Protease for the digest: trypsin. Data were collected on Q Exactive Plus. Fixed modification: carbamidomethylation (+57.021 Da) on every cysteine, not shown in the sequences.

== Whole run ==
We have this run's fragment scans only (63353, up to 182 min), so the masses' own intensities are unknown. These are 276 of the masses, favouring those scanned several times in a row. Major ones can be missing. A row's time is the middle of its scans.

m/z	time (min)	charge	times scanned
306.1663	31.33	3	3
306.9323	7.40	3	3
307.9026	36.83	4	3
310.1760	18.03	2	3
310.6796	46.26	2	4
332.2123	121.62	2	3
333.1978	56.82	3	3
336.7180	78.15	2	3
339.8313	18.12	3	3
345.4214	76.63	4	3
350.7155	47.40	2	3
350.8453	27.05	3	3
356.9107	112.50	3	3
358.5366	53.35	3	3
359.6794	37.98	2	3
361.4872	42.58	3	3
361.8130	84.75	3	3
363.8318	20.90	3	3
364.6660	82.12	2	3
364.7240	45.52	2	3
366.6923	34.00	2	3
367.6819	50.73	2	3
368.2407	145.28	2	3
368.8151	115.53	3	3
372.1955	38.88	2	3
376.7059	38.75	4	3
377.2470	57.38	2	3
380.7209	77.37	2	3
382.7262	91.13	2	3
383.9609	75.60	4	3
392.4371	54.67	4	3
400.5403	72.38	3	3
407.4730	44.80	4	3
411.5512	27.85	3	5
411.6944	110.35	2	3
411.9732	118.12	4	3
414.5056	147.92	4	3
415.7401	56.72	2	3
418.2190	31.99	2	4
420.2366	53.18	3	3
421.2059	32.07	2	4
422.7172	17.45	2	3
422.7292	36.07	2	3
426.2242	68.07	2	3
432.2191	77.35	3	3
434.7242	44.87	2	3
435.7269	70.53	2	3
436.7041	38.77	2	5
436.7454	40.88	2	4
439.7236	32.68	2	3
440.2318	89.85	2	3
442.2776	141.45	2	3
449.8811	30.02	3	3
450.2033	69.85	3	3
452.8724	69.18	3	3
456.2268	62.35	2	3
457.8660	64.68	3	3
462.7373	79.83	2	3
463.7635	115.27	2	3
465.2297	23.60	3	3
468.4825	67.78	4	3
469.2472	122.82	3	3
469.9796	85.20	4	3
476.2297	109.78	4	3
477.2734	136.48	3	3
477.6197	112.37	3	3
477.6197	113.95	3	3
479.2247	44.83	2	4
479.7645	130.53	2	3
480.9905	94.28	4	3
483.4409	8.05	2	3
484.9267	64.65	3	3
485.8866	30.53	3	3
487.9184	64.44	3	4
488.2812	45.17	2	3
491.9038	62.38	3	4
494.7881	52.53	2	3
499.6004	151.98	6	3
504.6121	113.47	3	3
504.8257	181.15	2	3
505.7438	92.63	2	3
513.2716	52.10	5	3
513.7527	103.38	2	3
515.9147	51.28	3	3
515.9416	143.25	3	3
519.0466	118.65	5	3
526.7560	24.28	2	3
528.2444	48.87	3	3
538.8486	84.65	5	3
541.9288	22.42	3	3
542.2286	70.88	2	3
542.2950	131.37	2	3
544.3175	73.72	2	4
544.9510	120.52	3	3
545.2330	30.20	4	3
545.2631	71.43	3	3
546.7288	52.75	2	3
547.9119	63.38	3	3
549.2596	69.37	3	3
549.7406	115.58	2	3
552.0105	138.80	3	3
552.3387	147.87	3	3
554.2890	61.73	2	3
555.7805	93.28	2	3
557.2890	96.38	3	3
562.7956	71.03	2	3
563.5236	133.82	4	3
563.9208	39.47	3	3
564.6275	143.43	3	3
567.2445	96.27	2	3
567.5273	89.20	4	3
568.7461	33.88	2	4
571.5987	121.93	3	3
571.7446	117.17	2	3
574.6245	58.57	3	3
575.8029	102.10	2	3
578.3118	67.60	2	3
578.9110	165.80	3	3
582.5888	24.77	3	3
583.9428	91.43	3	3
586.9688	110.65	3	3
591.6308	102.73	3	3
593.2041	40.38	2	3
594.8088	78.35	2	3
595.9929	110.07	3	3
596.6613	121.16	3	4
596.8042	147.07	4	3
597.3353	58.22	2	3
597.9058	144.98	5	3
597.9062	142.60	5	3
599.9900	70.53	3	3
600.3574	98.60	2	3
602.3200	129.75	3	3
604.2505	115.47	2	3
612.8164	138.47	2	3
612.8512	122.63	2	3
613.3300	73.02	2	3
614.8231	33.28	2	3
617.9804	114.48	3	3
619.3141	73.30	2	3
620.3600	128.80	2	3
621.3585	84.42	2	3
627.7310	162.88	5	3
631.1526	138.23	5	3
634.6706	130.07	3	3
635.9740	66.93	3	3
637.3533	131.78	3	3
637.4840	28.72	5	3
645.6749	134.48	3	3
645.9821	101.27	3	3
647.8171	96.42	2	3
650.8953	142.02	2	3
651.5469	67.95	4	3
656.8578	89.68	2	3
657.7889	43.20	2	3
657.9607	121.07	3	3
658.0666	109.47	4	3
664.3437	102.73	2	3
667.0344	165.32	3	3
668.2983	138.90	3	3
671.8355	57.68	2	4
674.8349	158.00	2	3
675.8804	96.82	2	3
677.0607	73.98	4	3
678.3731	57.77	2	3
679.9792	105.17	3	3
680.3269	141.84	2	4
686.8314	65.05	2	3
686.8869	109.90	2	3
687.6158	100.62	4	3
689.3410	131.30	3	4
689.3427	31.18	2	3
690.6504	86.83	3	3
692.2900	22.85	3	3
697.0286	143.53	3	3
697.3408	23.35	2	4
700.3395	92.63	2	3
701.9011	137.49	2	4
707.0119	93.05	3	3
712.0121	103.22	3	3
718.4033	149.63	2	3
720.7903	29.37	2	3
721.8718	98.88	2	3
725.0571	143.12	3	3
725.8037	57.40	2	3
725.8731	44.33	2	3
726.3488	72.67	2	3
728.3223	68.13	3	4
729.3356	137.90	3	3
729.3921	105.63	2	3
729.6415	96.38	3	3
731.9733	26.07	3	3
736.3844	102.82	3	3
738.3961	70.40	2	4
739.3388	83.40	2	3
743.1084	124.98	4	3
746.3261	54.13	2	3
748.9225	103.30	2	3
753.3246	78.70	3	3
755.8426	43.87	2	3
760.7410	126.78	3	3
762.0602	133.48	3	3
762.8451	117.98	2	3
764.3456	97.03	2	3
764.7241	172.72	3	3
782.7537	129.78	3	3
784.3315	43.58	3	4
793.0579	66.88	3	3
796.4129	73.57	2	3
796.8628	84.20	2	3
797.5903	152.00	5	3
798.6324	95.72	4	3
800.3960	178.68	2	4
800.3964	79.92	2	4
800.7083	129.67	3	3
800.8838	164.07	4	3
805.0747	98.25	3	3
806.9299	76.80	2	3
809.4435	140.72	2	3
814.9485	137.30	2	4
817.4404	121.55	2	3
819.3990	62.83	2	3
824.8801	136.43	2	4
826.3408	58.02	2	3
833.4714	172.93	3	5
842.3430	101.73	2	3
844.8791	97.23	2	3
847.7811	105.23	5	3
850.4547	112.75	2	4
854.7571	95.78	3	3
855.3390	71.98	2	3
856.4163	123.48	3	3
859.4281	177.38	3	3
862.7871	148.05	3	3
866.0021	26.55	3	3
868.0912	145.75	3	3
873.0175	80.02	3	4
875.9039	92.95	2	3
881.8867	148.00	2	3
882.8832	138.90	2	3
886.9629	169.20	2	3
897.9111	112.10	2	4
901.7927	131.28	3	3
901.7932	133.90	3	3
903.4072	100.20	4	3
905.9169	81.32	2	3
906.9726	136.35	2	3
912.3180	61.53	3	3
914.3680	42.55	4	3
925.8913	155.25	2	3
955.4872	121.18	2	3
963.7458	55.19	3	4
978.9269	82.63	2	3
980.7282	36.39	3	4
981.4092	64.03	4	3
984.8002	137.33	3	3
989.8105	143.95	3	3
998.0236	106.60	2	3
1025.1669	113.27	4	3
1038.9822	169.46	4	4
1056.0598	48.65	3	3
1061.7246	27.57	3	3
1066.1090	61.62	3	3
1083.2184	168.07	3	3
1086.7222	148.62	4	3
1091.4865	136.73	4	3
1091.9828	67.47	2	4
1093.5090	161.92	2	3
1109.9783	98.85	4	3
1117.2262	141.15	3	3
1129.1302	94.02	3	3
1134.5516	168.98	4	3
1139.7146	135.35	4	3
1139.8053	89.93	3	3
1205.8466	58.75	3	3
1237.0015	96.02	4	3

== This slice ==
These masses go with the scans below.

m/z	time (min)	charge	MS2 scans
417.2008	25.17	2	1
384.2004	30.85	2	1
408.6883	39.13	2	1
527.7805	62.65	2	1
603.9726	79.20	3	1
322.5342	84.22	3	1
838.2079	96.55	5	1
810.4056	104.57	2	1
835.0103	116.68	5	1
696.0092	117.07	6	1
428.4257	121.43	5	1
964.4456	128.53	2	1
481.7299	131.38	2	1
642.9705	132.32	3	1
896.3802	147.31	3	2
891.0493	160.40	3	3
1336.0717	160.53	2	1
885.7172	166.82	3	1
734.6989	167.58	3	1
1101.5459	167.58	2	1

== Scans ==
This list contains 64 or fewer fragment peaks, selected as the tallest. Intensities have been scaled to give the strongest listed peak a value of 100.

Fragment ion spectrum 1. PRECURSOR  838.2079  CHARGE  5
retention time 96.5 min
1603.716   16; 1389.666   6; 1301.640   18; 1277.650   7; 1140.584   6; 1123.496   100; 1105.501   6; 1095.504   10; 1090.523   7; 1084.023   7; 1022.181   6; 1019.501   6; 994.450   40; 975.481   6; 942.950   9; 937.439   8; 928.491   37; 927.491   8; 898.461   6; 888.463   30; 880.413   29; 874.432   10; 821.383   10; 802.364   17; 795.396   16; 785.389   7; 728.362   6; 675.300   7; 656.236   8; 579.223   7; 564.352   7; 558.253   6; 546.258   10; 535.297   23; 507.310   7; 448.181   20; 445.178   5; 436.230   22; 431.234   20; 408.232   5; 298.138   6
Shortlist: {"AQVHVSEEGGEPEAM(ox)LQVLGPKPALPEGTEDTAKEDAANR": 0.90}
Matched peaks:
1603.716   16 (y15); 1389.666   6 (?); 1301.640   18 (?); 1277.650   7 (?); 1140.584   6 (y22^2); 1123.496   100 (b11); 1105.501   6 (b11-H2O); 1095.504   10 (a11); 1090.523   7 (y10); 1084.023   7 (y21^2); 1022.181   6 (y29^3); 1019.501   6 (?); 994.450   40 (b10); 975.481   6 (y9); 942.950   9 (y18^2); 937.439   8 (b9); 928.491   37 (?); 927.491   8 (?); 898.461   6 (?); 888.463   30 (?); 880.413   29 (b8); 874.432   10 (y8); 821.383   10 (?); 802.364   17 (y15^2); 795.396   16 (?); 785.389   7 (y7-H2O); 728.362   6 (?); 675.300   7 (y6); 656.236   8 (?); 579.223   7 (?); 564.352   7 (?); 558.253   6 (PEAM(ox)L internal); 546.258   10 (y5); 535.297   23 (b5); 507.310   7 (?); 448.181   20 (?); 445.178   5 (?); 436.230   22 (b4); 431.234   20 (y4); 408.232   5 (a4); 298.138   6 (PEA internal)

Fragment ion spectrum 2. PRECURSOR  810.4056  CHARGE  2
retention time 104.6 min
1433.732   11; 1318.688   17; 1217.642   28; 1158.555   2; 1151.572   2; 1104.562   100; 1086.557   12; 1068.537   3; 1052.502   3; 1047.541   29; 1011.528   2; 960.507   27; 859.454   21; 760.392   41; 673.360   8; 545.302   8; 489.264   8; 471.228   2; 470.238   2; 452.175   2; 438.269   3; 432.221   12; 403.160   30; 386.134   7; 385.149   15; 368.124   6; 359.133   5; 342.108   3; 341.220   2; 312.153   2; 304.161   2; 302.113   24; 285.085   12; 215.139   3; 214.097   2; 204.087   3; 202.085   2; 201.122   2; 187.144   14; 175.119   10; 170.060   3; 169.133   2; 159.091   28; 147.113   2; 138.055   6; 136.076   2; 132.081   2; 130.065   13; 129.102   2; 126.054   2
Shortlist: {"WDTLGSTVSQLQER": 0.99}
Matched peaks:
1433.732   11 (y13); 1318.688   17 (y12); 1217.642   28 (y11); 1158.555   2 (?); 1151.572   2 (?); 1104.562   100 (y10); 1086.557   12 (y10-H2O); 1068.537   3 (?); 1052.502   3 (?); 1047.541   29 (y9); 1011.528   2 (?); 960.507   27 (y8); 859.454   21 (y7); 760.392   41 (y6); 673.360   8 (y5); 545.302   8 (y4); 489.264   8 (?); 471.228   2 (?); 470.238   2 (?); 452.175   2 (?); 438.269   3 (?); 432.221   12 (y3); 403.160   30 (b3); 386.134   7 (?); 385.149   15 (b3-H2O); 368.124   6 (?); 359.133   5 (?); 342.108   3 (?); 341.220   2 (?); 312.153   2 (?); 304.161   2 (y2); 302.113   24 (b2); 285.085   12 (?); 215.139   3 (TL internal); 214.097   2 (?); 204.087   3 (?); 202.085   2 (?); 201.122   2 (TV internal); 187.144   14 (TL-CO internal); 175.119   10 (y1); 170.060   3 (?); 169.133   2 (?); 159.091   28 (immonium W); 147.113   2 (?); 138.055   6 (?); 136.076   2 (?); 132.081   2 (?); 130.065   13 (?); 129.102   2 (?); 126.054   2 (?)

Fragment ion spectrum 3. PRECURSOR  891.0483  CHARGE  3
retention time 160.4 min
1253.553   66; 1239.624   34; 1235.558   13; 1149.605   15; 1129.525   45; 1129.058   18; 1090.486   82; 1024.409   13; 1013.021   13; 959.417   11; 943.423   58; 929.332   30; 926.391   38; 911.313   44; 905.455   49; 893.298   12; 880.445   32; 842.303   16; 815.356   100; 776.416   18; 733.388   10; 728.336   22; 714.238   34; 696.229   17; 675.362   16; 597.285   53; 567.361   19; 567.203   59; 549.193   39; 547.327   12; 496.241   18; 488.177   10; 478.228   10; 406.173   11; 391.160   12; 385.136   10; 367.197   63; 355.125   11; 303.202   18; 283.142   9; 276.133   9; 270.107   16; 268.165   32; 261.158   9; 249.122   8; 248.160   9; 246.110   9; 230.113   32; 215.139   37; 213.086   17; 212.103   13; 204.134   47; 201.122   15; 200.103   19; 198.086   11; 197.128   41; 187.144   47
Shortlist: {"(pyro)-QADGPDM(ox)QSLFTQYFQSMTEYGK": 0.99}
Matched peaks:
1253.553   66 (y10); 1239.624   34 (?); 1235.558   13 (y10-H2O); 1149.605   15 (?); 1129.525   45 (?); 1129.058   18 (?); 1090.486   82 (y9); 1024.409   13 (b10-H2O); 1013.021   13 (?); 959.417   11 (?); 943.423   58 (y8); 929.332   30 (b9); 926.391   38 (y8-NH3); 911.313   44 (b9-H2O); 905.455   49 (?); 893.298   12 (?); 880.445   32 (?); 842.303   16 (b8); 815.356   100 (y7); 776.416   18 (?); 733.388   10 (?); 728.336   22 (y6); 714.238   34 (b7); 696.229   17 (b7-H2O); 675.362   16 (?); 597.285   53 (y5); 567.361   19 (?); 567.203   59 (b6); 549.193   39 (b6-H2O); 547.327   12 (?); 496.241   18 (y4); 488.177   10 (PDM(ox)Q internal); 478.228   10 (y4-H2O); 406.173   11 (?); 391.160   12 (?); 385.136   10 (DGPD internal); 367.197   63 (y3); 355.125   11 (b4); 303.202   18 (?); 283.142   9 (?); 276.133   9 (FQ internal); 270.107   16 (a3); 268.165   32 (?); 261.158   9 (LF internal); 249.122   8 (FT internal); 248.160   9 (?); 246.110   9 (?); 230.113   32 (TQ internal); 215.139   37 (?); 213.086   17 (PD internal); 212.103   13 (TQ-H2O internal); 204.134   47 (y2); 201.122   15 (SL internal); 200.103   19 (?); 198.086   11 (?); 197.128   41 (?); 187.144   47 (?)

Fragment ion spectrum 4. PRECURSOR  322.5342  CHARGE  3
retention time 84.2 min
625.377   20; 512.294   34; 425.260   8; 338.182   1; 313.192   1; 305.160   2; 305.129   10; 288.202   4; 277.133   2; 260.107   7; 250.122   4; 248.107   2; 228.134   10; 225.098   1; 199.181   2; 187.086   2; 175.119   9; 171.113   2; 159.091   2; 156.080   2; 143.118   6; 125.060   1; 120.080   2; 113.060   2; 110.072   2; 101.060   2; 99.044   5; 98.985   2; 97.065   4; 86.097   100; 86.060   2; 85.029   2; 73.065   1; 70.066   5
Shortlist: {"LGGLLSHLR": 0.99}
Matched peaks:
625.377   20 (y5); 512.294   34 (y4); 425.260   8 (y3); 338.182   1 (LSH internal); 313.192   1 (y5^2); 305.160   2 (?); 305.129   10 (?); 288.202   4 (y2); 277.133   2 (?); 260.107   7 (?); 250.122   4 (?); 248.107   2 (?); 228.134   10 (b3); 225.098   1 (SH internal); 199.181   2 (?); 187.086   2 (?); 175.119   9 (y1); 171.113   2 (b2); 159.091   2 (?); 156.080   2 (?); 143.118   6 (a2); 125.060   1 (?); 120.080   2 (?); 113.060   2 (?); 110.072   2 (immonium H); 101.060   2 (?); 99.044   5 (?); 98.985   2 (?); 97.065   4 (?); 86.097   100 (immonium L/I); 86.060   2 (?); 85.029   2 (?); 73.065   1 (?); 70.066   5 (?)

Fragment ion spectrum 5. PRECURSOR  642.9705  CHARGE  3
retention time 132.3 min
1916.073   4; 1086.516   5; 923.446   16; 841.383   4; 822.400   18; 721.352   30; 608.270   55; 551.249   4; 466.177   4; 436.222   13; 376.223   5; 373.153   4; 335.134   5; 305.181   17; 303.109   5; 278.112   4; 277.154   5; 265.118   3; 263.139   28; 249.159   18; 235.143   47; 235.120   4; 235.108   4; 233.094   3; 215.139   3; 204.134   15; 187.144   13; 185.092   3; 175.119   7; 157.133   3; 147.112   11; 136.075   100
Shortlist: {"VYIYNGMYTTLGDMTGK": 0.99}
Matched peaks:
1916.073   4 (?); 1086.516   5 (y10); 923.446   16 (y9); 841.383   4 (b7); 822.400   18 (y8); 721.352   30 (y7); 608.270   55 (y6); 551.249   4 (y5); 466.177   4 (YNGM internal); 436.222   13 (y4); 376.223   5 (b3); 373.153   4 (?); 335.134   5 (YNG internal); 305.181   17 (y3); 303.109   5 (NGM internal); 278.112   4 (YN internal); 277.154   5 (YI internal); 265.118   3 (YT internal); 263.139   28 (b2); 249.159   18 (YI-CO internal); 235.143   47 (a2); 235.120   4 (?); 235.108   4 (?); 233.094   3 (MT internal); 215.139   3 (TL internal); 204.134   15 (y2); 187.144   13 (TL-CO internal); 185.092   3 (?); 175.119   7 (?); 157.133   3 (?); 147.112   11 (y1); 136.075   100 (immonium Y)

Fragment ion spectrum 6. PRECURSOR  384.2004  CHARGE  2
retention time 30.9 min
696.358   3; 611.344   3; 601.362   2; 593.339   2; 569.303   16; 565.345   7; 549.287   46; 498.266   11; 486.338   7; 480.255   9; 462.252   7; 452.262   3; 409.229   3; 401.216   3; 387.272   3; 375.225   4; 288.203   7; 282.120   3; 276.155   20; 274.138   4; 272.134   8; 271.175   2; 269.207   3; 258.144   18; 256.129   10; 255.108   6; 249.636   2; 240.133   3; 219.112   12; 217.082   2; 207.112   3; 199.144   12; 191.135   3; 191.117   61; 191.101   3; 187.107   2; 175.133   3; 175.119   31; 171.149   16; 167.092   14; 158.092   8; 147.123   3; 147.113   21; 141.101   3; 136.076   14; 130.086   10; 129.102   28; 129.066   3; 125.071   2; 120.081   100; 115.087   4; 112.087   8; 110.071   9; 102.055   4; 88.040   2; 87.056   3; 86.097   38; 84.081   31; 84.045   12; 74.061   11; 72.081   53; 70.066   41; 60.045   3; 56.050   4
Shortlist: {"AFSSVEK": 0.99}
Matched peaks:
696.358   3 (y6); 611.344   3 (?); 601.362   2 (?); 593.339   2 (?); 569.303   16 (?); 565.345   7 (?); 549.287   46 (y5); 498.266   11 (?); 486.338   7 (?); 480.255   9 (?); 462.252   7 (y4); 452.262   3 (?); 409.229   3 (?); 401.216   3 (?); 387.272   3 (?); 375.225   4 (y3); 288.203   7 (?); 282.120   3 (?); 276.155   20 (y2); 274.138   4 (SSV internal); 272.134   8 (?); 271.175   2 (?); 269.207   3 (?); 258.144   18 (y2-H2O); 256.129   10 (SSV-H2O internal); 255.108   6 (?); 249.636   2 (?); 240.133   3 (?); 219.112   12 (b2); 217.082   2 (?); 207.112   3 (?); 199.144   12 (?); 191.135   3 (?); 191.117   61 (a2); 191.101   3 (?); 187.107   2 (SV internal); 175.133   3 (?); 175.119   31 (?); 171.149   16 (?); 167.092   14 (?); 158.092   8 (?); 147.123   3 (?); 147.113   21 (y1); 141.101   3 (?); 136.076   14 (?); 130.086   10 (y1-NH3); 129.102   28 (y1-H2O); 129.066   3 (?); 125.071   2 (?); 120.081   100 (immonium F); 115.087   4 (?); 112.087   8 (?); 110.071   9 (?); 102.055   4 (immonium E); 88.040   2 (?); 87.056   3 (?); 86.097   38 (?); 84.081   31 (immonium K-NH3); 84.045   12 (immonium E-H2O); 74.061   11 (?); 72.081   53 (immonium V); 70.066   41 (?); 60.045   3 (immonium S); 56.050   4 (?)

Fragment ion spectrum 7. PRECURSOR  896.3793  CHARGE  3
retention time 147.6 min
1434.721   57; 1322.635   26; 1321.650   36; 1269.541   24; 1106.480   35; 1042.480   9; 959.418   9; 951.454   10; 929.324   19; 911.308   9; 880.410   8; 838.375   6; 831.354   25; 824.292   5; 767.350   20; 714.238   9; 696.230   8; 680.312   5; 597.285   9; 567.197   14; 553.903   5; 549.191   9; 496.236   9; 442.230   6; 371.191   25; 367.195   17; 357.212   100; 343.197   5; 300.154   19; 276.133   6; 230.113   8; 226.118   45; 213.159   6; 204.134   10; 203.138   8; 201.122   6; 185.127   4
Compared with scan 3, this peptide measures about 15.99 Da heavier. Recurring here: scan 3's b6, b7, b9, y2, y3, y4 and y5. Shifted by that mass: that scan's y7 to 831.35, y8 to 959.42, y9 to 1106.48, y10 to 1269.54.
Shortlist: {"(pyro)-QADGPDM(ox)QSLFTQYFQSM(ox)TEYGK": 0.99}
Matched peaks:
1434.721   57 (?); 1322.635   26 (?); 1321.650   36 (?); 1269.541   24 (y10); 1106.480   35 (y9); 1042.480   9 (y9-CH4SO); 959.418   9 (y8); 951.454   10 (?); 929.324   19 (b9); 911.308   9 (b9-H2O); 880.410   8 (?); 838.375   6 (?); 831.354   25 (y7); 824.292   5 (b8-H2O); 767.350   20 (y7-CH4SO); 714.238   9 (b7); 696.230   8 (b7-H2O); 680.312   5 (?); 597.285   9 (y5); 567.197   14 (b6); 553.903   5 (?); 549.191   9 (b6-H2O); 496.236   9 (y4); 442.230   6 (?); 371.191   25 (?); 367.195   17 (y3); 357.212   100 (?); 343.197   5 (?); 300.154   19 (?); 276.133   6 (?); 230.113   8 (?); 226.118   45 (?); 213.159   6 (?); 204.134   10 (y2); 203.138   8 (?); 201.122   6 (?); 185.127   4 (?)

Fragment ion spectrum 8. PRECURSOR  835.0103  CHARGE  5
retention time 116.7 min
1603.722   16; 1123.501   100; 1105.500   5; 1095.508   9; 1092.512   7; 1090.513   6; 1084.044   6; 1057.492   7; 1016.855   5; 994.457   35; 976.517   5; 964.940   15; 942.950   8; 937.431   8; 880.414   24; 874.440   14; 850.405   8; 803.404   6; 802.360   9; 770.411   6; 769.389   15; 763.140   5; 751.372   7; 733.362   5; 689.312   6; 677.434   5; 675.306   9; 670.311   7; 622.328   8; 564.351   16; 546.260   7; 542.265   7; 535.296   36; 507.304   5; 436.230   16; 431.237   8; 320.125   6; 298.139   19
Compared with scan 1, the neutral mass is about 15.99 Da lighter. The peaks in common include that scan's y5, y6, y8, y10, y15, y15^2, y18^2 and y21^2. Shifted by that mass, divided by the ion's charge: scan 1's y29^3 to 1016.86.
Shortlist: {"AQVHVSEEGGEPEAMLQVLGPKPALPEGTEDTAKEDAANR": 0.90}
Matched peaks:
1603.722   16 (y15); 1123.501   100 (b11); 1105.500   5 (b11-H2O); 1095.508   9 (a11); 1092.512   7 (?); 1090.513   6 (y10); 1084.044   6 (y21^2); 1057.492   7 (?); 1016.855   5 (y29^3); 994.457   35 (b10); 976.517   5 (?); 964.940   15 (?); 942.950   8 (y18^2); 937.431   8 (b9); 880.414   24 (b8); 874.440   14 (y8); 850.405   8 (y16-NH3^2); 803.404   6 (y7); 802.360   9 (y15^2); 770.411   6 (?); 769.389   15 (?); 763.140   5 (?); 751.372   7 (b7); 733.362   5 (b7-H2O); 689.312   6 (y13^2); 677.434   5 (?); 675.306   9 (y6); 670.311   7 (?); 622.328   8 (b6); 564.351   16 (?); 546.260   7 (y5); 542.265   7 (PEAML internal); 535.296   36 (b5); 507.304   5 (a5); 436.230   16 (b4); 431.237   8 (y4); 320.125   6 (?); 298.139   19 (PEA internal)

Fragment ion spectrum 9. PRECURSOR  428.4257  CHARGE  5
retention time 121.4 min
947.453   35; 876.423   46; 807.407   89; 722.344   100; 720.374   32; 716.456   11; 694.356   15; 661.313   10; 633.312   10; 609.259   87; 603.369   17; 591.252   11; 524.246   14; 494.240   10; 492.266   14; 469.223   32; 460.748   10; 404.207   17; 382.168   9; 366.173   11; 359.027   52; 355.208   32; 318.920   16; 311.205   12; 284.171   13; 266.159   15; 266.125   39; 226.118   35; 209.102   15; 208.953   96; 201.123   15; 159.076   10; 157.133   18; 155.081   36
Shortlist: {"AGHLDDLPGALSALSDLHAHK": 0.99}
Matched peaks:
947.453   35 (b10); 876.423   46 (b9); 807.407   89 (y7); 722.344   100 (b7); 720.374   32 (y6); 716.456   11 (?); 694.356   15 (?); 661.313   10 (?); 633.312   10 (?); 609.259   87 (b6); 603.369   17 (?); 591.252   11 (b6-H2O); 524.246   14 (?); 494.240   10 (b5); 492.266   14 (y4); 469.223   32 (?); 460.748   10 (y8^2); 404.207   17 (y7^2); 382.168   9 (?); 366.173   11 (HLD internal); 359.027   52 (?); 355.208   32 (y3); 318.920   16 (?); 311.205   12 (?); 284.171   13 (y2); 266.159   15 (y2-H2O); 266.125   39 (b3); 226.118   35 (PGA internal); 209.102   15 (HA internal); 208.953   96 (?); 201.123   15 (LS internal); 159.076   10 (SA internal); 157.133   18 (?); 155.081   36 (PG internal)

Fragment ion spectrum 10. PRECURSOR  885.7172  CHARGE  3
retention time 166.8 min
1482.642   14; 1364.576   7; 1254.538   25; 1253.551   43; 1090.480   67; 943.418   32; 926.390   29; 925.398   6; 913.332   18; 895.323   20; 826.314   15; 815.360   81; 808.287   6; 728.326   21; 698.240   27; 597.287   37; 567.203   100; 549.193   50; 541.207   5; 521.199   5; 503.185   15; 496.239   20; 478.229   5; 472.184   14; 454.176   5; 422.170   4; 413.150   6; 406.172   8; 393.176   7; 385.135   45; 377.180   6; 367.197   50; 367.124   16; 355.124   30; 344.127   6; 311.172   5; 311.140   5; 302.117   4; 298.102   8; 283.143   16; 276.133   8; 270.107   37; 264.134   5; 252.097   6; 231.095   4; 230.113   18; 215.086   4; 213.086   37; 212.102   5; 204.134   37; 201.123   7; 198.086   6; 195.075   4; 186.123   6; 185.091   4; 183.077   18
Against scan 3, the neutral mass is about 15.99 Da lighter. Recurring here: scan 3's y3, y4, y5, y6, y7, y8, y9 and y10. Moved by the same mass: scan 3's b7 to 698.24, b9 to 913.33.
Shortlist: {"(pyro)-QADGPDMQSLFTQYFQSMTEYGK": 0.99}
Matched peaks:
1482.642   14 (y12); 1364.576   7 (y11-NH3); 1254.538   25 (?); 1253.551   43 (y10); 1090.480   67 (y9); 943.418   32 (y8); 926.390   29 (y8-NH3); 925.398   6 (y8-H2O); 913.332   18 (b9); 895.323   20 (b9-H2O); 826.314   15 (?); 815.360   81 (y7); 808.287   6 (b8-H2O); 728.326   21 (y6); 698.240   27 (b7); 597.287   37 (y5); 567.203   100 (b6); 549.193   50 (b6-H2O); 541.207   5 (?); 521.199   5 (?); 503.185   15 (?); 496.239   20 (y4); 478.229   5 (y4-H2O); 472.184   14 (PDMQ internal); 454.176   5 (?); 422.170   4 (?); 413.150   6 (?); 406.172   8 (?); 393.176   7 (TQY internal); 385.135   45 (DGPD internal); 377.180   6 (FTQ internal); 367.197   50 (y3); 367.124   16 (?); 355.124   30 (b4); 344.127   6 (PDM internal); 311.172   5 (?); 311.140   5 (YF internal); 302.117   4 (?); 298.102   8 (b3); 283.143   16 (YF-CO internal); 276.133   8 (FQ internal); 270.107   37 (a3); 264.134   5 (?); 252.097   6 (?); 231.095   4 (TE internal); 230.113   18 (TQ internal); 215.086   4 (?); 213.086   37 (PD internal); 212.102   5 (TQ-H2O internal); 204.134   37 (y2); 201.123   7 (SL internal); 198.086   6 (?); 195.075   4 (?); 186.123   6 (y2-H2O); 185.091   4 (PD-CO internal); 183.077   18 (b2)

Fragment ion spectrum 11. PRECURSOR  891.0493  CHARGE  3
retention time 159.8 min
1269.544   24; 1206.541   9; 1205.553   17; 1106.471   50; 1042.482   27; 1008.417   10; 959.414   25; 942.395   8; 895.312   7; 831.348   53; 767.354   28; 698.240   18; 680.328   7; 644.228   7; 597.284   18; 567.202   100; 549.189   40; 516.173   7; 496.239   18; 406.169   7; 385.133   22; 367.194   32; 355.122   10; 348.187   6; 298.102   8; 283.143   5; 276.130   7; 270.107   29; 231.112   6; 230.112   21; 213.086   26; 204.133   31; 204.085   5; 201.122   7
Same precursor as scan 3. A modification may sit on another residue here, which would move the fragments between the two sites. Shared peaks include that scan's b4, b6, y2, y3, y4 and y5.
Shortlist: {"(pyro)-QADGPDMQSLFTQYFQSM(ox)TEYGK": 0.99}
Matched peaks:
1269.544   24 (y10); 1206.541   9 (?); 1205.553   17 (?); 1106.471   50 (y9); 1042.482   27 (y9-CH4SO); 1008.417   10 (b10-H2O); 959.414   25 (y8); 942.395   8 (y8-NH3); 895.312   7 (b9-H2O); 831.348   53 (y7); 767.354   28 (y7-CH4SO); 698.240   18 (b7); 680.328   7 (?); 644.228   7 (?); 597.284   18 (y5); 567.202   100 (b6); 549.189   40 (b6-H2O); 516.173   7 (?); 496.239   18 (y4); 406.169   7 (?); 385.133   22 (DGPD internal); 367.194   32 (y3); 355.122   10 (b4); 348.187   6 (SLF internal); 298.102   8 (b3); 283.143   5 (?); 276.130   7 (FQ internal); 270.107   29 (a3); 231.112   6 (?); 230.112   21 (TQ internal); 213.086   26 (PD internal); 204.133   31 (y2); 204.085   5 (?); 201.122   7 (SL internal)

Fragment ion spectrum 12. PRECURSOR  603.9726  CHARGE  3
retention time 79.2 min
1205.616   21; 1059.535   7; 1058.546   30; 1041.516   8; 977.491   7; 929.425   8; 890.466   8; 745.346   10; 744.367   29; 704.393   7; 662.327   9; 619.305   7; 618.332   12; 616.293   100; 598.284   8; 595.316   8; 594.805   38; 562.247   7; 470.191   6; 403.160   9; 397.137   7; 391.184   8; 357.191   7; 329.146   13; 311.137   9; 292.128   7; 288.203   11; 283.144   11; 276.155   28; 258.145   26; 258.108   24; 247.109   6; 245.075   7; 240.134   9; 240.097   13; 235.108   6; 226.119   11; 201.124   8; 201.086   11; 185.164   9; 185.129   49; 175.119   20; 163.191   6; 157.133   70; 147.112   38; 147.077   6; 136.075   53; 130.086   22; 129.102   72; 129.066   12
Shortlist: {"LAEQYFSNIKPQDEK": 0.99}
Matched peaks:
1205.616   21 (y10); 1059.535   7 (?); 1058.546   30 (y9); 1041.516   8 (y9-NH3); 977.491   7 (?); 929.425   8 (?); 890.466   8 (?); 745.346   10 (?); 744.367   29 (?); 704.393   7 (?); 662.327   9 (?); 619.305   7 (?); 618.332   12 (?); 616.293   100 (y5); 598.284   8 (y5-H2O); 595.316   8 (?); 594.805   38 (?); 562.247   7 (?); 470.191   6 (PQDE internal); 403.160   9 (?); 397.137   7 (?); 391.184   8 (y3); 357.191   7 (?); 329.146   13 (AEQ internal); 311.137   9 (YF internal); 292.128   7 (QY internal); 288.203   11 (?); 283.144   11 (YF-CO internal); 276.155   28 (y2); 258.145   26 (y2-H2O); 258.108   24 (EQ internal); 247.109   6 (?); 245.075   7 (DE internal); 240.134   9 (?); 240.097   13 (EQ-H2O internal); 235.108   6 (FS internal); 226.119   11 (PQ internal); 201.124   8 (?); 201.086   11 (AE internal); 185.164   9 (?); 185.129   49 (b2); 175.119   20 (?); 163.191   6 (?); 157.133   70 (a2); 147.112   38 (y1); 147.077   6 (?); 136.075   53 (immonium Y); 130.086   22 (y1-NH3); 129.102   72 (y1-H2O); 129.066   12 (?)

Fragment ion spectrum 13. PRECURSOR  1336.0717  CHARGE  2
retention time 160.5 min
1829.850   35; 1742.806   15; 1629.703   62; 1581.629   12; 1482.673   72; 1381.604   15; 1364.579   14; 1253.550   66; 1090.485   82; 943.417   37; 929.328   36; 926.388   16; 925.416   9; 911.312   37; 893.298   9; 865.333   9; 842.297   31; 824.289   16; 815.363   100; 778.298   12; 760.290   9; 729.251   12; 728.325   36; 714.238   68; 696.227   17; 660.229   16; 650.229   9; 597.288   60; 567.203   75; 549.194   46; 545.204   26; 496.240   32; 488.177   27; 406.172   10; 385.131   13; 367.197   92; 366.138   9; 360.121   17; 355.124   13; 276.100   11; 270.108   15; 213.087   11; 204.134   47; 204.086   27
Same neutral mass as scan 11, at another charge. A modification may sit on another residue here, which would move the fragments between the two sites. Recurring here: that scan's b4, b6, y2, y3, y4 and y5.
Shortlist: {"(pyro)-QADGPDM(ox)QSLFTQYFQSMTEYGK": 0.99}
Matched peaks:
1829.850   35 (y15); 1742.806   15 (y14); 1629.703   62 (?); 1581.629   12 (?); 1482.673   72 (?); 1381.604   15 (y11); 1364.579   14 (y11-NH3); 1253.550   66 (y10); 1090.485   82 (y9); 943.417   37 (y8); 929.328   36 (b9); 926.388   16 (y8-NH3); 925.416   9 (?); 911.312   37 (b9-H2O); 893.298   9 (?); 865.333   9 (b9-CH4SO); 842.297   31 (b8); 824.289   16 (b8-H2O); 815.363   100 (y7); 778.298   12 (b8-CH4SO); 760.290   9 (?); 729.251   12 (?); 728.325   36 (y6); 714.238   68 (b7); 696.227   17 (b7-H2O); 660.229   16 (?); 650.229   9 (?); 597.288   60 (y5); 567.203   75 (b6); 549.194   46 (b6-H2O); 545.204   26 (?); 496.240   32 (y4); 488.177   27 (PDM(ox)Q internal); 406.172   10 (?); 385.131   13 (?); 367.197   92 (y3); 366.138   9 (?); 360.121   17 (PDM(ox) internal); 355.124   13 (b4); 276.100   11 (M(ox)Q internal); 270.108   15 (a3); 213.087   11 (PD internal); 204.134   47 (y2); 204.086   27 (?)

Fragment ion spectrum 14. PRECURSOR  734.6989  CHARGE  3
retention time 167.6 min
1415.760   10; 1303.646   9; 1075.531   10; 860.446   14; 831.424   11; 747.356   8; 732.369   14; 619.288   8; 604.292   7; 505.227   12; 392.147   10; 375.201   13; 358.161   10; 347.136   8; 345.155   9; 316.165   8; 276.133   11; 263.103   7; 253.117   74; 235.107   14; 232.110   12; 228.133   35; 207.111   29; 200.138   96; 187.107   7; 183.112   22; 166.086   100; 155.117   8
Shortlist: {"NLFDELVLDKDLFQCVSF": 0.90}
Matched peaks:
1415.760   10 (?); 1303.646   9 (?); 1075.531   10 (?); 860.446   14 (?); 831.424   11 (b7); 747.356   8 (?); 732.369   14 (?); 619.288   8 (?); 604.292   7 (?); 505.227   12 (LFDE internal); 392.147   10 (FDE internal); 375.201   13 (b3); 358.161   10 (DEL internal); 347.136   8 (CVS internal); 345.155   9 (?); 316.165   8 (?); 276.133   11 (FQ internal); 263.103   7 (FD internal); 253.117   74 (y2); 235.107   14 (y2-H2O); 232.110   12 (?); 228.133   35 (b2); 207.111   29 (?); 200.138   96 (a2); 187.107   7 (VS internal); 183.112   22 (?); 166.086   100 (y1); 155.117   8 (?)

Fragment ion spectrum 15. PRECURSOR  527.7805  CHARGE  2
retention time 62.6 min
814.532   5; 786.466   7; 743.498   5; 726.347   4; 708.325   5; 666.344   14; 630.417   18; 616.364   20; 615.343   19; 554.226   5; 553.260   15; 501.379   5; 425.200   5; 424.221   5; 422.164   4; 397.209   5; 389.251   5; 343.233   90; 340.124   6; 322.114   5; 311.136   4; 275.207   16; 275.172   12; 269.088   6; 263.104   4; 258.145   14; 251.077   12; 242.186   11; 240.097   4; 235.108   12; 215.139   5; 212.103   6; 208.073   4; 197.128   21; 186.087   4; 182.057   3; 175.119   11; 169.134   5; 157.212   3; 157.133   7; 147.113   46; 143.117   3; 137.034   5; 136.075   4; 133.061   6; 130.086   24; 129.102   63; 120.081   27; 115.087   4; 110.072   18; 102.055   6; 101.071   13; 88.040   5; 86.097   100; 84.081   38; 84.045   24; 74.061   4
Shortlist: {"DH(ox)AVDLIQK": 0.75, "another sequence or form": 0.25}
Matched peaks:
814.532   5 (?); 786.466   7 (y7); 743.498   5 (?); 726.347   4 (?); 708.325   5 (?); 666.344   14 (?); 630.417   18 (?); 616.364   20 (y5); 615.343   19 (?); 554.226   5 (b5); 553.260   15 (?); 501.379   5 (?); 425.200   5 (?); 424.221   5 (?); 422.164   4 (?); 397.209   5 (?); 389.251   5 (?); 343.233   90 (?); 340.124   6 (b3); 322.114   5 (b3-H2O); 311.136   4 (?); 275.207   16 (?); 275.172   12 (y2); 269.088   6 (b2); 263.104   4 (?); 258.145   14 (y2-NH3); 251.077   12 (b2-H2O); 242.186   11 (?); 240.097   4 (?); 235.108   12 (?); 215.139   5 (?); 212.103   6 (?); 208.073   4 (?); 197.128   21 (?); 186.087   4 (?); 182.057   3 (?); 175.119   11 (?); 169.134   5 (?); 157.212   3 (?); 157.133   7 (?); 147.113   46 (y1); 143.117   3 (?); 137.034   5 (?); 136.075   4 (?); 133.061   6 (?); 130.086   24 (y1-NH3); 129.102   63 (y1-H2O); 120.081   27 (?); 115.087   4 (?); 110.072   18 (immonium H); 102.055   6 (?); 101.071   13 (immonium Q); 88.040   5 (a1); 86.097   100 (immonium L/I); 84.081   38 (immonium K-NH3); 84.045   24 (immonium Q-NH3); 74.061   4 (?)

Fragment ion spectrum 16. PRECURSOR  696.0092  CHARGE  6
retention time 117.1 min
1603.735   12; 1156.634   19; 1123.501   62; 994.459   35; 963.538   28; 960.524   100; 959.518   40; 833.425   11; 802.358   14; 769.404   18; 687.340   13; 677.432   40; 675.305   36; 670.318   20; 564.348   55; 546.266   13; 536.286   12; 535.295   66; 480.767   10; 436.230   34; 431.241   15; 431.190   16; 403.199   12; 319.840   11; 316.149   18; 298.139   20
The same neutral mass as scan 8, in a different charge state and at about the same time. The peaks in common include scan 8's b5, b10, b11, y4, y5, y6, y15 and y15^2.
Shortlist: {"AQVHVSEEGGEPEAMLQVLGPKPALPEGTEDTAKEDAANR": 0.60, "another sequence or form": 0.40}
Matched peaks:
1603.735   12 (y15); 1156.634   19 (?); 1123.501   62 (b11); 994.459   35 (b10); 963.538   28 (?); 960.524   100 (?); 959.518   40 (?); 833.425   11 (?); 802.358   14 (y15^2); 769.404   18 (?); 687.340   13 (?); 677.432   40 (?); 675.305   36 (y6); 670.318   20 (PEAMLQ internal); 564.348   55 (?); 546.266   13 (y5); 536.286   12 (?); 535.295   66 (b5); 480.767   10 (?); 436.230   34 (b4); 431.241   15 (y4); 431.190   16 (?); 403.199   12 (?); 319.840   11 (?); 316.149   18 (VSE internal); 298.139   20 (PEA internal)

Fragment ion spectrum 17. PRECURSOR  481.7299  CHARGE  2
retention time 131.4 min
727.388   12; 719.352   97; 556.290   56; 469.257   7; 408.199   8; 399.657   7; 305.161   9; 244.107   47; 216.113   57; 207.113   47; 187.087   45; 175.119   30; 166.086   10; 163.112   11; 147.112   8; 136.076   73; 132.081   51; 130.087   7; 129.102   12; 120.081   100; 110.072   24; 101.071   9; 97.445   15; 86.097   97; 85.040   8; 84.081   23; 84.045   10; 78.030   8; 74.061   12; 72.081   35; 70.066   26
Shortlist: {"GWYSFFR": 0.95}
Matched peaks:
727.388   12 (?); 719.352   97 (y5); 556.290   56 (y4); 469.257   7 (y3); 408.199   8 (?); 399.657   7 (?); 305.161   9 (y2-NH3); 244.107   47 (b2); 216.113   57 (a2); 207.113   47 (?); 187.087   45 (?); 175.119   30 (y1); 166.086   10 (?); 163.112   11 (?); 147.112   8 (?); 136.076   73 (immonium Y); 132.081   51 (?); 130.087   7 (?); 129.102   12 (?); 120.081   100 (immonium F); 110.072   24 (?); 101.071   9 (?); 97.445   15 (?); 86.097   97 (?); 85.040   8 (?); 84.081   23 (?); 84.045   10 (?); 78.030   8 (?); 74.061   12 (?); 72.081   35 (?); 70.066   26 (?)

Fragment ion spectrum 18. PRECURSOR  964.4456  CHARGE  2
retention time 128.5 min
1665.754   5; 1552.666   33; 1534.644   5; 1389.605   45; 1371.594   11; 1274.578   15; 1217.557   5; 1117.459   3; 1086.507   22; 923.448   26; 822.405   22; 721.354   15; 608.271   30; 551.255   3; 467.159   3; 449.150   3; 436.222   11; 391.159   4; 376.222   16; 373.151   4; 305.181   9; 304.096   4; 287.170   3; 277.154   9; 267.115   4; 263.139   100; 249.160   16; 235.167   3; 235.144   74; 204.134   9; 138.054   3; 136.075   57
Against scan 5, the neutral mass is about 0.99 Da heavier. Shared peaks include scan 5's y3, y4, y5, y6, y7, y8, y9 and y10.
Shortlist: {"VYIYN(deam)GMYTTLGDMTGK": 0.99}
Matched peaks:
1665.754   5 (y15); 1552.666   33 (y14); 1534.644   5 (y14-H2O); 1389.605   45 (y13); 1371.594   11 (y13-H2O); 1274.578   15 (y12); 1217.557   5 (y11); 1117.459   3 (?); 1086.507   22 (y10); 923.448   26 (y9); 822.405   22 (y8); 721.354   15 (y7); 608.271   30 (y6); 551.255   3 (y5); 467.159   3 (YN(deam)GM internal); 449.150   3 (?); 436.222   11 (y4); 391.159   4 (?); 376.222   16 (b3); 373.151   4 (?); 305.181   9 (y3); 304.096   4 (N(deam)GM internal); 287.170   3 (y3-H2O); 277.154   9 (YI internal); 267.115   4 (?); 263.139   100 (b2); 249.160   16 (YI-CO internal); 235.167   3 (?); 235.144   74 (a2); 204.134   9 (y2); 138.054   3 (?); 136.075   57 (immonium Y)

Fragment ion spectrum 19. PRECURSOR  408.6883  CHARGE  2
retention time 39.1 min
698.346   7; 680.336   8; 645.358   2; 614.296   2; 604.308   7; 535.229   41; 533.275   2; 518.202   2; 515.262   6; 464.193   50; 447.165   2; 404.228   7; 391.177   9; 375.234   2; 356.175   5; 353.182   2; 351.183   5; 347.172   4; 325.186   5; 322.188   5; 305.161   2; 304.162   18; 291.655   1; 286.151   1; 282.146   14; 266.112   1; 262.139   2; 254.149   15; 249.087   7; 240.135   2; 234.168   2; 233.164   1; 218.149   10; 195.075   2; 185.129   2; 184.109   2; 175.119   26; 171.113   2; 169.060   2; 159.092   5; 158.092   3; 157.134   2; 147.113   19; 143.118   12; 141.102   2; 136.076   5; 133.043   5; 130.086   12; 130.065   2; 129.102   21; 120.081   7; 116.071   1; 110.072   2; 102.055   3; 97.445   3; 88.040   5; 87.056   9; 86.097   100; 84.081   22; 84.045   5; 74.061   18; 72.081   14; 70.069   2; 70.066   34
Shortlist: {"(pyro)-QGLACER": 0.95}
Matched peaks:
698.346   7 (?); 680.336   8 (?); 645.358   2 (?); 614.296   2 (?); 604.308   7 (?); 535.229   41 (y4); 533.275   2 (?); 518.202   2 (y4-NH3); 515.262   6 (?); 464.193   50 (y3); 447.165   2 (y3-NH3); 404.228   7 (?); 391.177   9 (?); 375.234   2 (?); 356.175   5 (?); 353.182   2 (b4); 351.183   5 (?); 347.172   4 (?); 325.186   5 (a4); 322.188   5 (?); 305.161   2 (?); 304.162   18 (y2); 291.655   1 (?); 286.151   1 (y2-H2O); 282.146   14 (b3); 266.112   1 (?); 262.139   2 (?); 254.149   15 (a3); 249.087   7 (?); 240.135   2 (?); 234.168   2 (?); 233.164   1 (?); 218.149   10 (?); 195.075   2 (?); 185.129   2 (LA internal); 184.109   2 (?); 175.119   26 (y1); 171.113   2 (GL internal); 169.060   2 (b2); 159.092   5 (?); 158.092   3 (y1-NH3); 157.134   2 (LA-CO internal); 147.113   19 (?); 143.118   12 (GL-CO internal); 141.102   2 (?); 136.076   5 (?); 133.043   5 (immonium C(cam)); 130.086   12 (?); 130.065   2 (?); 129.102   21 (?); 120.081   7 (?); 116.071   1 (?); 110.072   2 (?); 102.055   3 (immonium E); 97.445   3 (?); 88.040   5 (?); 87.056   9 (?); 86.097   100 (immonium L/I); 84.081   22 (?); 84.045   5 (a1); 74.061   18 (?); 72.081   14 (?); 70.069   2 (?); 70.066   34 (?)

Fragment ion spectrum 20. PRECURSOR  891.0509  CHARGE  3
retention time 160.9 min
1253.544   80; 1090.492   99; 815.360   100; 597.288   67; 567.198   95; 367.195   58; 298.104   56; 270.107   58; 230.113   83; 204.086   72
The same neutral mass as scan 13, at another charge and at about the same time. Shared peaks include that scan's b6, y3, y5, y7, y9 and y10.
Shortlist: {"(pyro)-QADGPDM(ox)QSLFTQYFQSMTEYGK": 0.90}
Matched peaks:
1253.544   80 (y10); 1090.492   99 (y9); 815.360   100 (y7); 597.288   67 (y5); 567.198   95 (b6); 367.195   58 (y3); 298.104   56 (b3); 270.107   58 (a3); 230.113   83 (TQ internal); 204.086   72 (?)

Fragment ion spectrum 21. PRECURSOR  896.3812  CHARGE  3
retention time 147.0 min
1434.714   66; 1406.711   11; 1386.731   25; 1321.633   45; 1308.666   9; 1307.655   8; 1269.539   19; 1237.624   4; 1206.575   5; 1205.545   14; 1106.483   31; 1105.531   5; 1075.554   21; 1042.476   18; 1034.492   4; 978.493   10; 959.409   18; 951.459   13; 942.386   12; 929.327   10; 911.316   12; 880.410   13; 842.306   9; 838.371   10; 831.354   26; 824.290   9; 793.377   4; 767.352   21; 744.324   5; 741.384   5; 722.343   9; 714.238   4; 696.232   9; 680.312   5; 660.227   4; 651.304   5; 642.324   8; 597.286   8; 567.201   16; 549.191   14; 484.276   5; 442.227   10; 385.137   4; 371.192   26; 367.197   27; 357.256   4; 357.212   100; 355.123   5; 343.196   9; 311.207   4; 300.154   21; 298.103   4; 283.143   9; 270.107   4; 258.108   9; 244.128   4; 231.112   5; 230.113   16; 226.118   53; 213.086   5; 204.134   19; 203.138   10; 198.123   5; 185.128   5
Same precursor as scan 7. Shared peaks include scan 7's b9, y2, y3, y5, y7, y8, y9 and y10.
Shortlist: {"(pyro)-QADGPDM(ox)QSLFTQYFQSM(ox)TEYGK": 0.99}
Matched peaks:
1434.714   66 (?); 1406.711   11 (?); 1386.731   25 (?); 1321.633   45 (?); 1308.666   9 (?); 1307.655   8 (?); 1269.539   19 (y10); 1237.624   4 (?); 1206.575   5 (?); 1205.545   14 (y10-CH4SO); 1106.483   31 (y9); 1105.531   5 (?); 1075.554   21 (?); 1042.476   18 (y9-CH4SO); 1034.492   4 (?); 978.493   10 (?); 959.409   18 (y8); 951.459   13 (?); 942.386   12 (y8-NH3); 929.327   10 (b9); 911.316   12 (b9-H2O); 880.410   13 (?); 842.306   9 (b8); 838.371   10 (?); 831.354   26 (y7); 824.290   9 (b8-H2O); 793.377   4 (?); 767.352   21 (y7-CH4SO); 744.324   5 (y6); 741.384   5 (?); 722.343   9 (?); 714.238   4 (b7); 696.232   9 (b7-H2O); 680.312   5 (?); 660.227   4 (?); 651.304   5 (?); 642.324   8 (?); 597.286   8 (y5); 567.201   16 (b6); 549.191   14 (b6-H2O); 484.276   5 (?); 442.227   10 (?); 385.137   4 (DGPD internal); 371.192   26 (?); 367.197   27 (y3); 357.256   4 (?); 357.212   100 (?); 355.123   5 (b4); 343.196   9 (?); 311.207   4 (?); 300.154   21 (?); 298.103   4 (b3); 283.143   9 (?); 270.107   4 (a3); 258.108   9 (?); 244.128   4 (?); 231.112   5 (?); 230.113   16 (?); 226.118   53 (?); 213.086   5 (?); 204.134   19 (y2); 203.138   10 (?); 198.123   5 (?); 185.128   5 (?)
Probable second peptide in the scan: LHEYVVSCSQVPTLPDISFNLGGR/3 at m/z 896.79, with 642.32 b5 | 978.49 y9 | 1075.55 y10 | 1386.73 y13

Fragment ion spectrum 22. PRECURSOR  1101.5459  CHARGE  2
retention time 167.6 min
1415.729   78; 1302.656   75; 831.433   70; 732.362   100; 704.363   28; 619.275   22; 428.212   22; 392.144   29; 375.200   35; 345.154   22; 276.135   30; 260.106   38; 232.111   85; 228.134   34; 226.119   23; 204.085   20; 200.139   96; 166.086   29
Same neutral mass as scan 14, in a different charge state and at about the same time. Recurring here: scan 14's b2, b3, b7 and y1.
Shortlist: {"NLFDELVLDKDLFQCVSF": 0.90}
Matched peaks:
1415.729   78 (b12); 1302.656   75 (b11); 831.433   70 (b7); 732.362   100 (b6); 704.363   28 (a6); 619.275   22 (b5); 428.212   22 (?); 392.144   29 (FDE internal); 375.200   35 (b3); 345.154   22 (?); 276.135   30 (FQ internal); 260.106   38 (CV internal); 232.111   85 (CV-CO internal); 228.134   34 (b2); 226.119   23 (?); 204.085   20 (?); 200.139   96 (a2); 166.086   29 (y1)

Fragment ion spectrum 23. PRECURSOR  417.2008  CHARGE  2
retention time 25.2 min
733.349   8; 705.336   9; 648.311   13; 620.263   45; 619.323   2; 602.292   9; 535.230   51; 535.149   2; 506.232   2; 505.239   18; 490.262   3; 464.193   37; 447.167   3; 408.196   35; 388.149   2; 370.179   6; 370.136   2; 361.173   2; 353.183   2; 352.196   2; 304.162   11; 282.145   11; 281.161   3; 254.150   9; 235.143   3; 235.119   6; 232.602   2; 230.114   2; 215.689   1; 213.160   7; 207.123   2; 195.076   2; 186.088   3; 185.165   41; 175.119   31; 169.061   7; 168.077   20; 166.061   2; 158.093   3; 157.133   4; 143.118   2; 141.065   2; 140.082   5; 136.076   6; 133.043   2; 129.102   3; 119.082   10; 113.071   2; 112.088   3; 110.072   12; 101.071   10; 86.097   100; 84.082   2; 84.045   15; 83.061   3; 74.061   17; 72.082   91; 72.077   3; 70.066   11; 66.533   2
Compared with scan 19, the neutral mass is about 17.02 Da heavier. The peaks in common include that scan's y1, y2, y3 and y4. Shifted by that mass: scan 19's b2 to 186.09.
Shortlist: {"QGLACER": 0.99}
Matched peaks:
733.349   8 (?); 705.336   9 (y6); 648.311   13 (y5); 620.263   45 (?); 619.323   2 (?); 602.292   9 (?); 535.230   51 (y4); 535.149   2 (?); 506.232   2 (?); 505.239   18 (?); 490.262   3 (?); 464.193   37 (y3); 447.167   3 (y3-NH3); 408.196   35 (p-H2O^2); 388.149   2 (?); 370.179   6 (?); 370.136   2 (?); 361.173   2 (?); 353.183   2 (b4-NH3); 352.196   2 (b4-H2O); 304.162   11 (y2); 282.145   11 (b3-NH3); 281.161   3 (b3-H2O); 254.150   9 (?); 235.143   3 (?); 235.119   6 (?); 232.602   2 (?); 230.114   2 (?); 215.689   1 (?); 213.160   7 (?); 207.123   2 (?); 195.076   2 (?); 186.088   3 (b2); 185.165   41 (?); 175.119   31 (y1); 169.061   7 (b2-NH3); 168.077   20 (b2-H2O); 166.061   2 (?); 158.093   3 (a2); 157.133   4 (?); 143.118   2 (?); 141.065   2 (?); 140.082   5 (?); 136.076   6 (?); 133.043   2 (immonium C(cam)); 129.102   3 (?); 119.082   10 (?); 113.071   2 (?); 112.088   3 (immonium R-NH3); 110.072   12 (?); 101.071   10 (a1); 86.097   100 (immonium L/I); 84.082   2 (?); 84.045   15 (immonium E-H2O); 83.061   3 (?); 74.061   17 (?); 72.082   91 (?); 72.077   3 (?); 70.066   11 (?); 66.533   2 (?)

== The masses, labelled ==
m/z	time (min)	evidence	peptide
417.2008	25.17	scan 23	QGLACER
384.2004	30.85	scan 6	AFSSVEK
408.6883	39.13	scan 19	(pyro)-QGLACER
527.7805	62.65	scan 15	DH(ox)AVDLIQK (uncertain)
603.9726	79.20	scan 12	LAEQYFSNIKPQDEK
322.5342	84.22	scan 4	LGGLLSHLR
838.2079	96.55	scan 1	AQVHVSEEGGEPEAM(ox)LQVLGPKPALPEGTEDTAKEDAANR
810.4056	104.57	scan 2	WDTLGSTVSQLQER
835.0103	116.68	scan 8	AQVHVSEEGGEPEAMLQVLGPKPALPEGTEDTAKEDAANR
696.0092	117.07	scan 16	AQVHVSEEGGEPEAMLQVLGPKPALPEGTEDTAKEDAANR (uncertain)
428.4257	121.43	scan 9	AGHLDDLPGALSALSDLHAHK
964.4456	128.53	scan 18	VYIYN(deam)GMYTTLGDMTGK
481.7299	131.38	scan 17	GWYSFFR
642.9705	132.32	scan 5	VYIYNGMYTTLGDMTGK
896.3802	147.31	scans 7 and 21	(pyro)-QADGPDM(ox)QSLFTQYFQSM(ox)TEYGK
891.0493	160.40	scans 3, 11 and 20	(pyro)-QADGPDM(ox)QSLFTQYFQSMTEYGK
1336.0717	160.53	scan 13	(pyro)-QADGPDM(ox)QSLFTQYFQSMTEYGK
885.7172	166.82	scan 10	(pyro)-QADGPDMQSLFTQYFQSMTEYGK
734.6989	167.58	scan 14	NLFDELVLDKDLFQCVSF
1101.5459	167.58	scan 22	NLFDELVLDKDLFQCVSF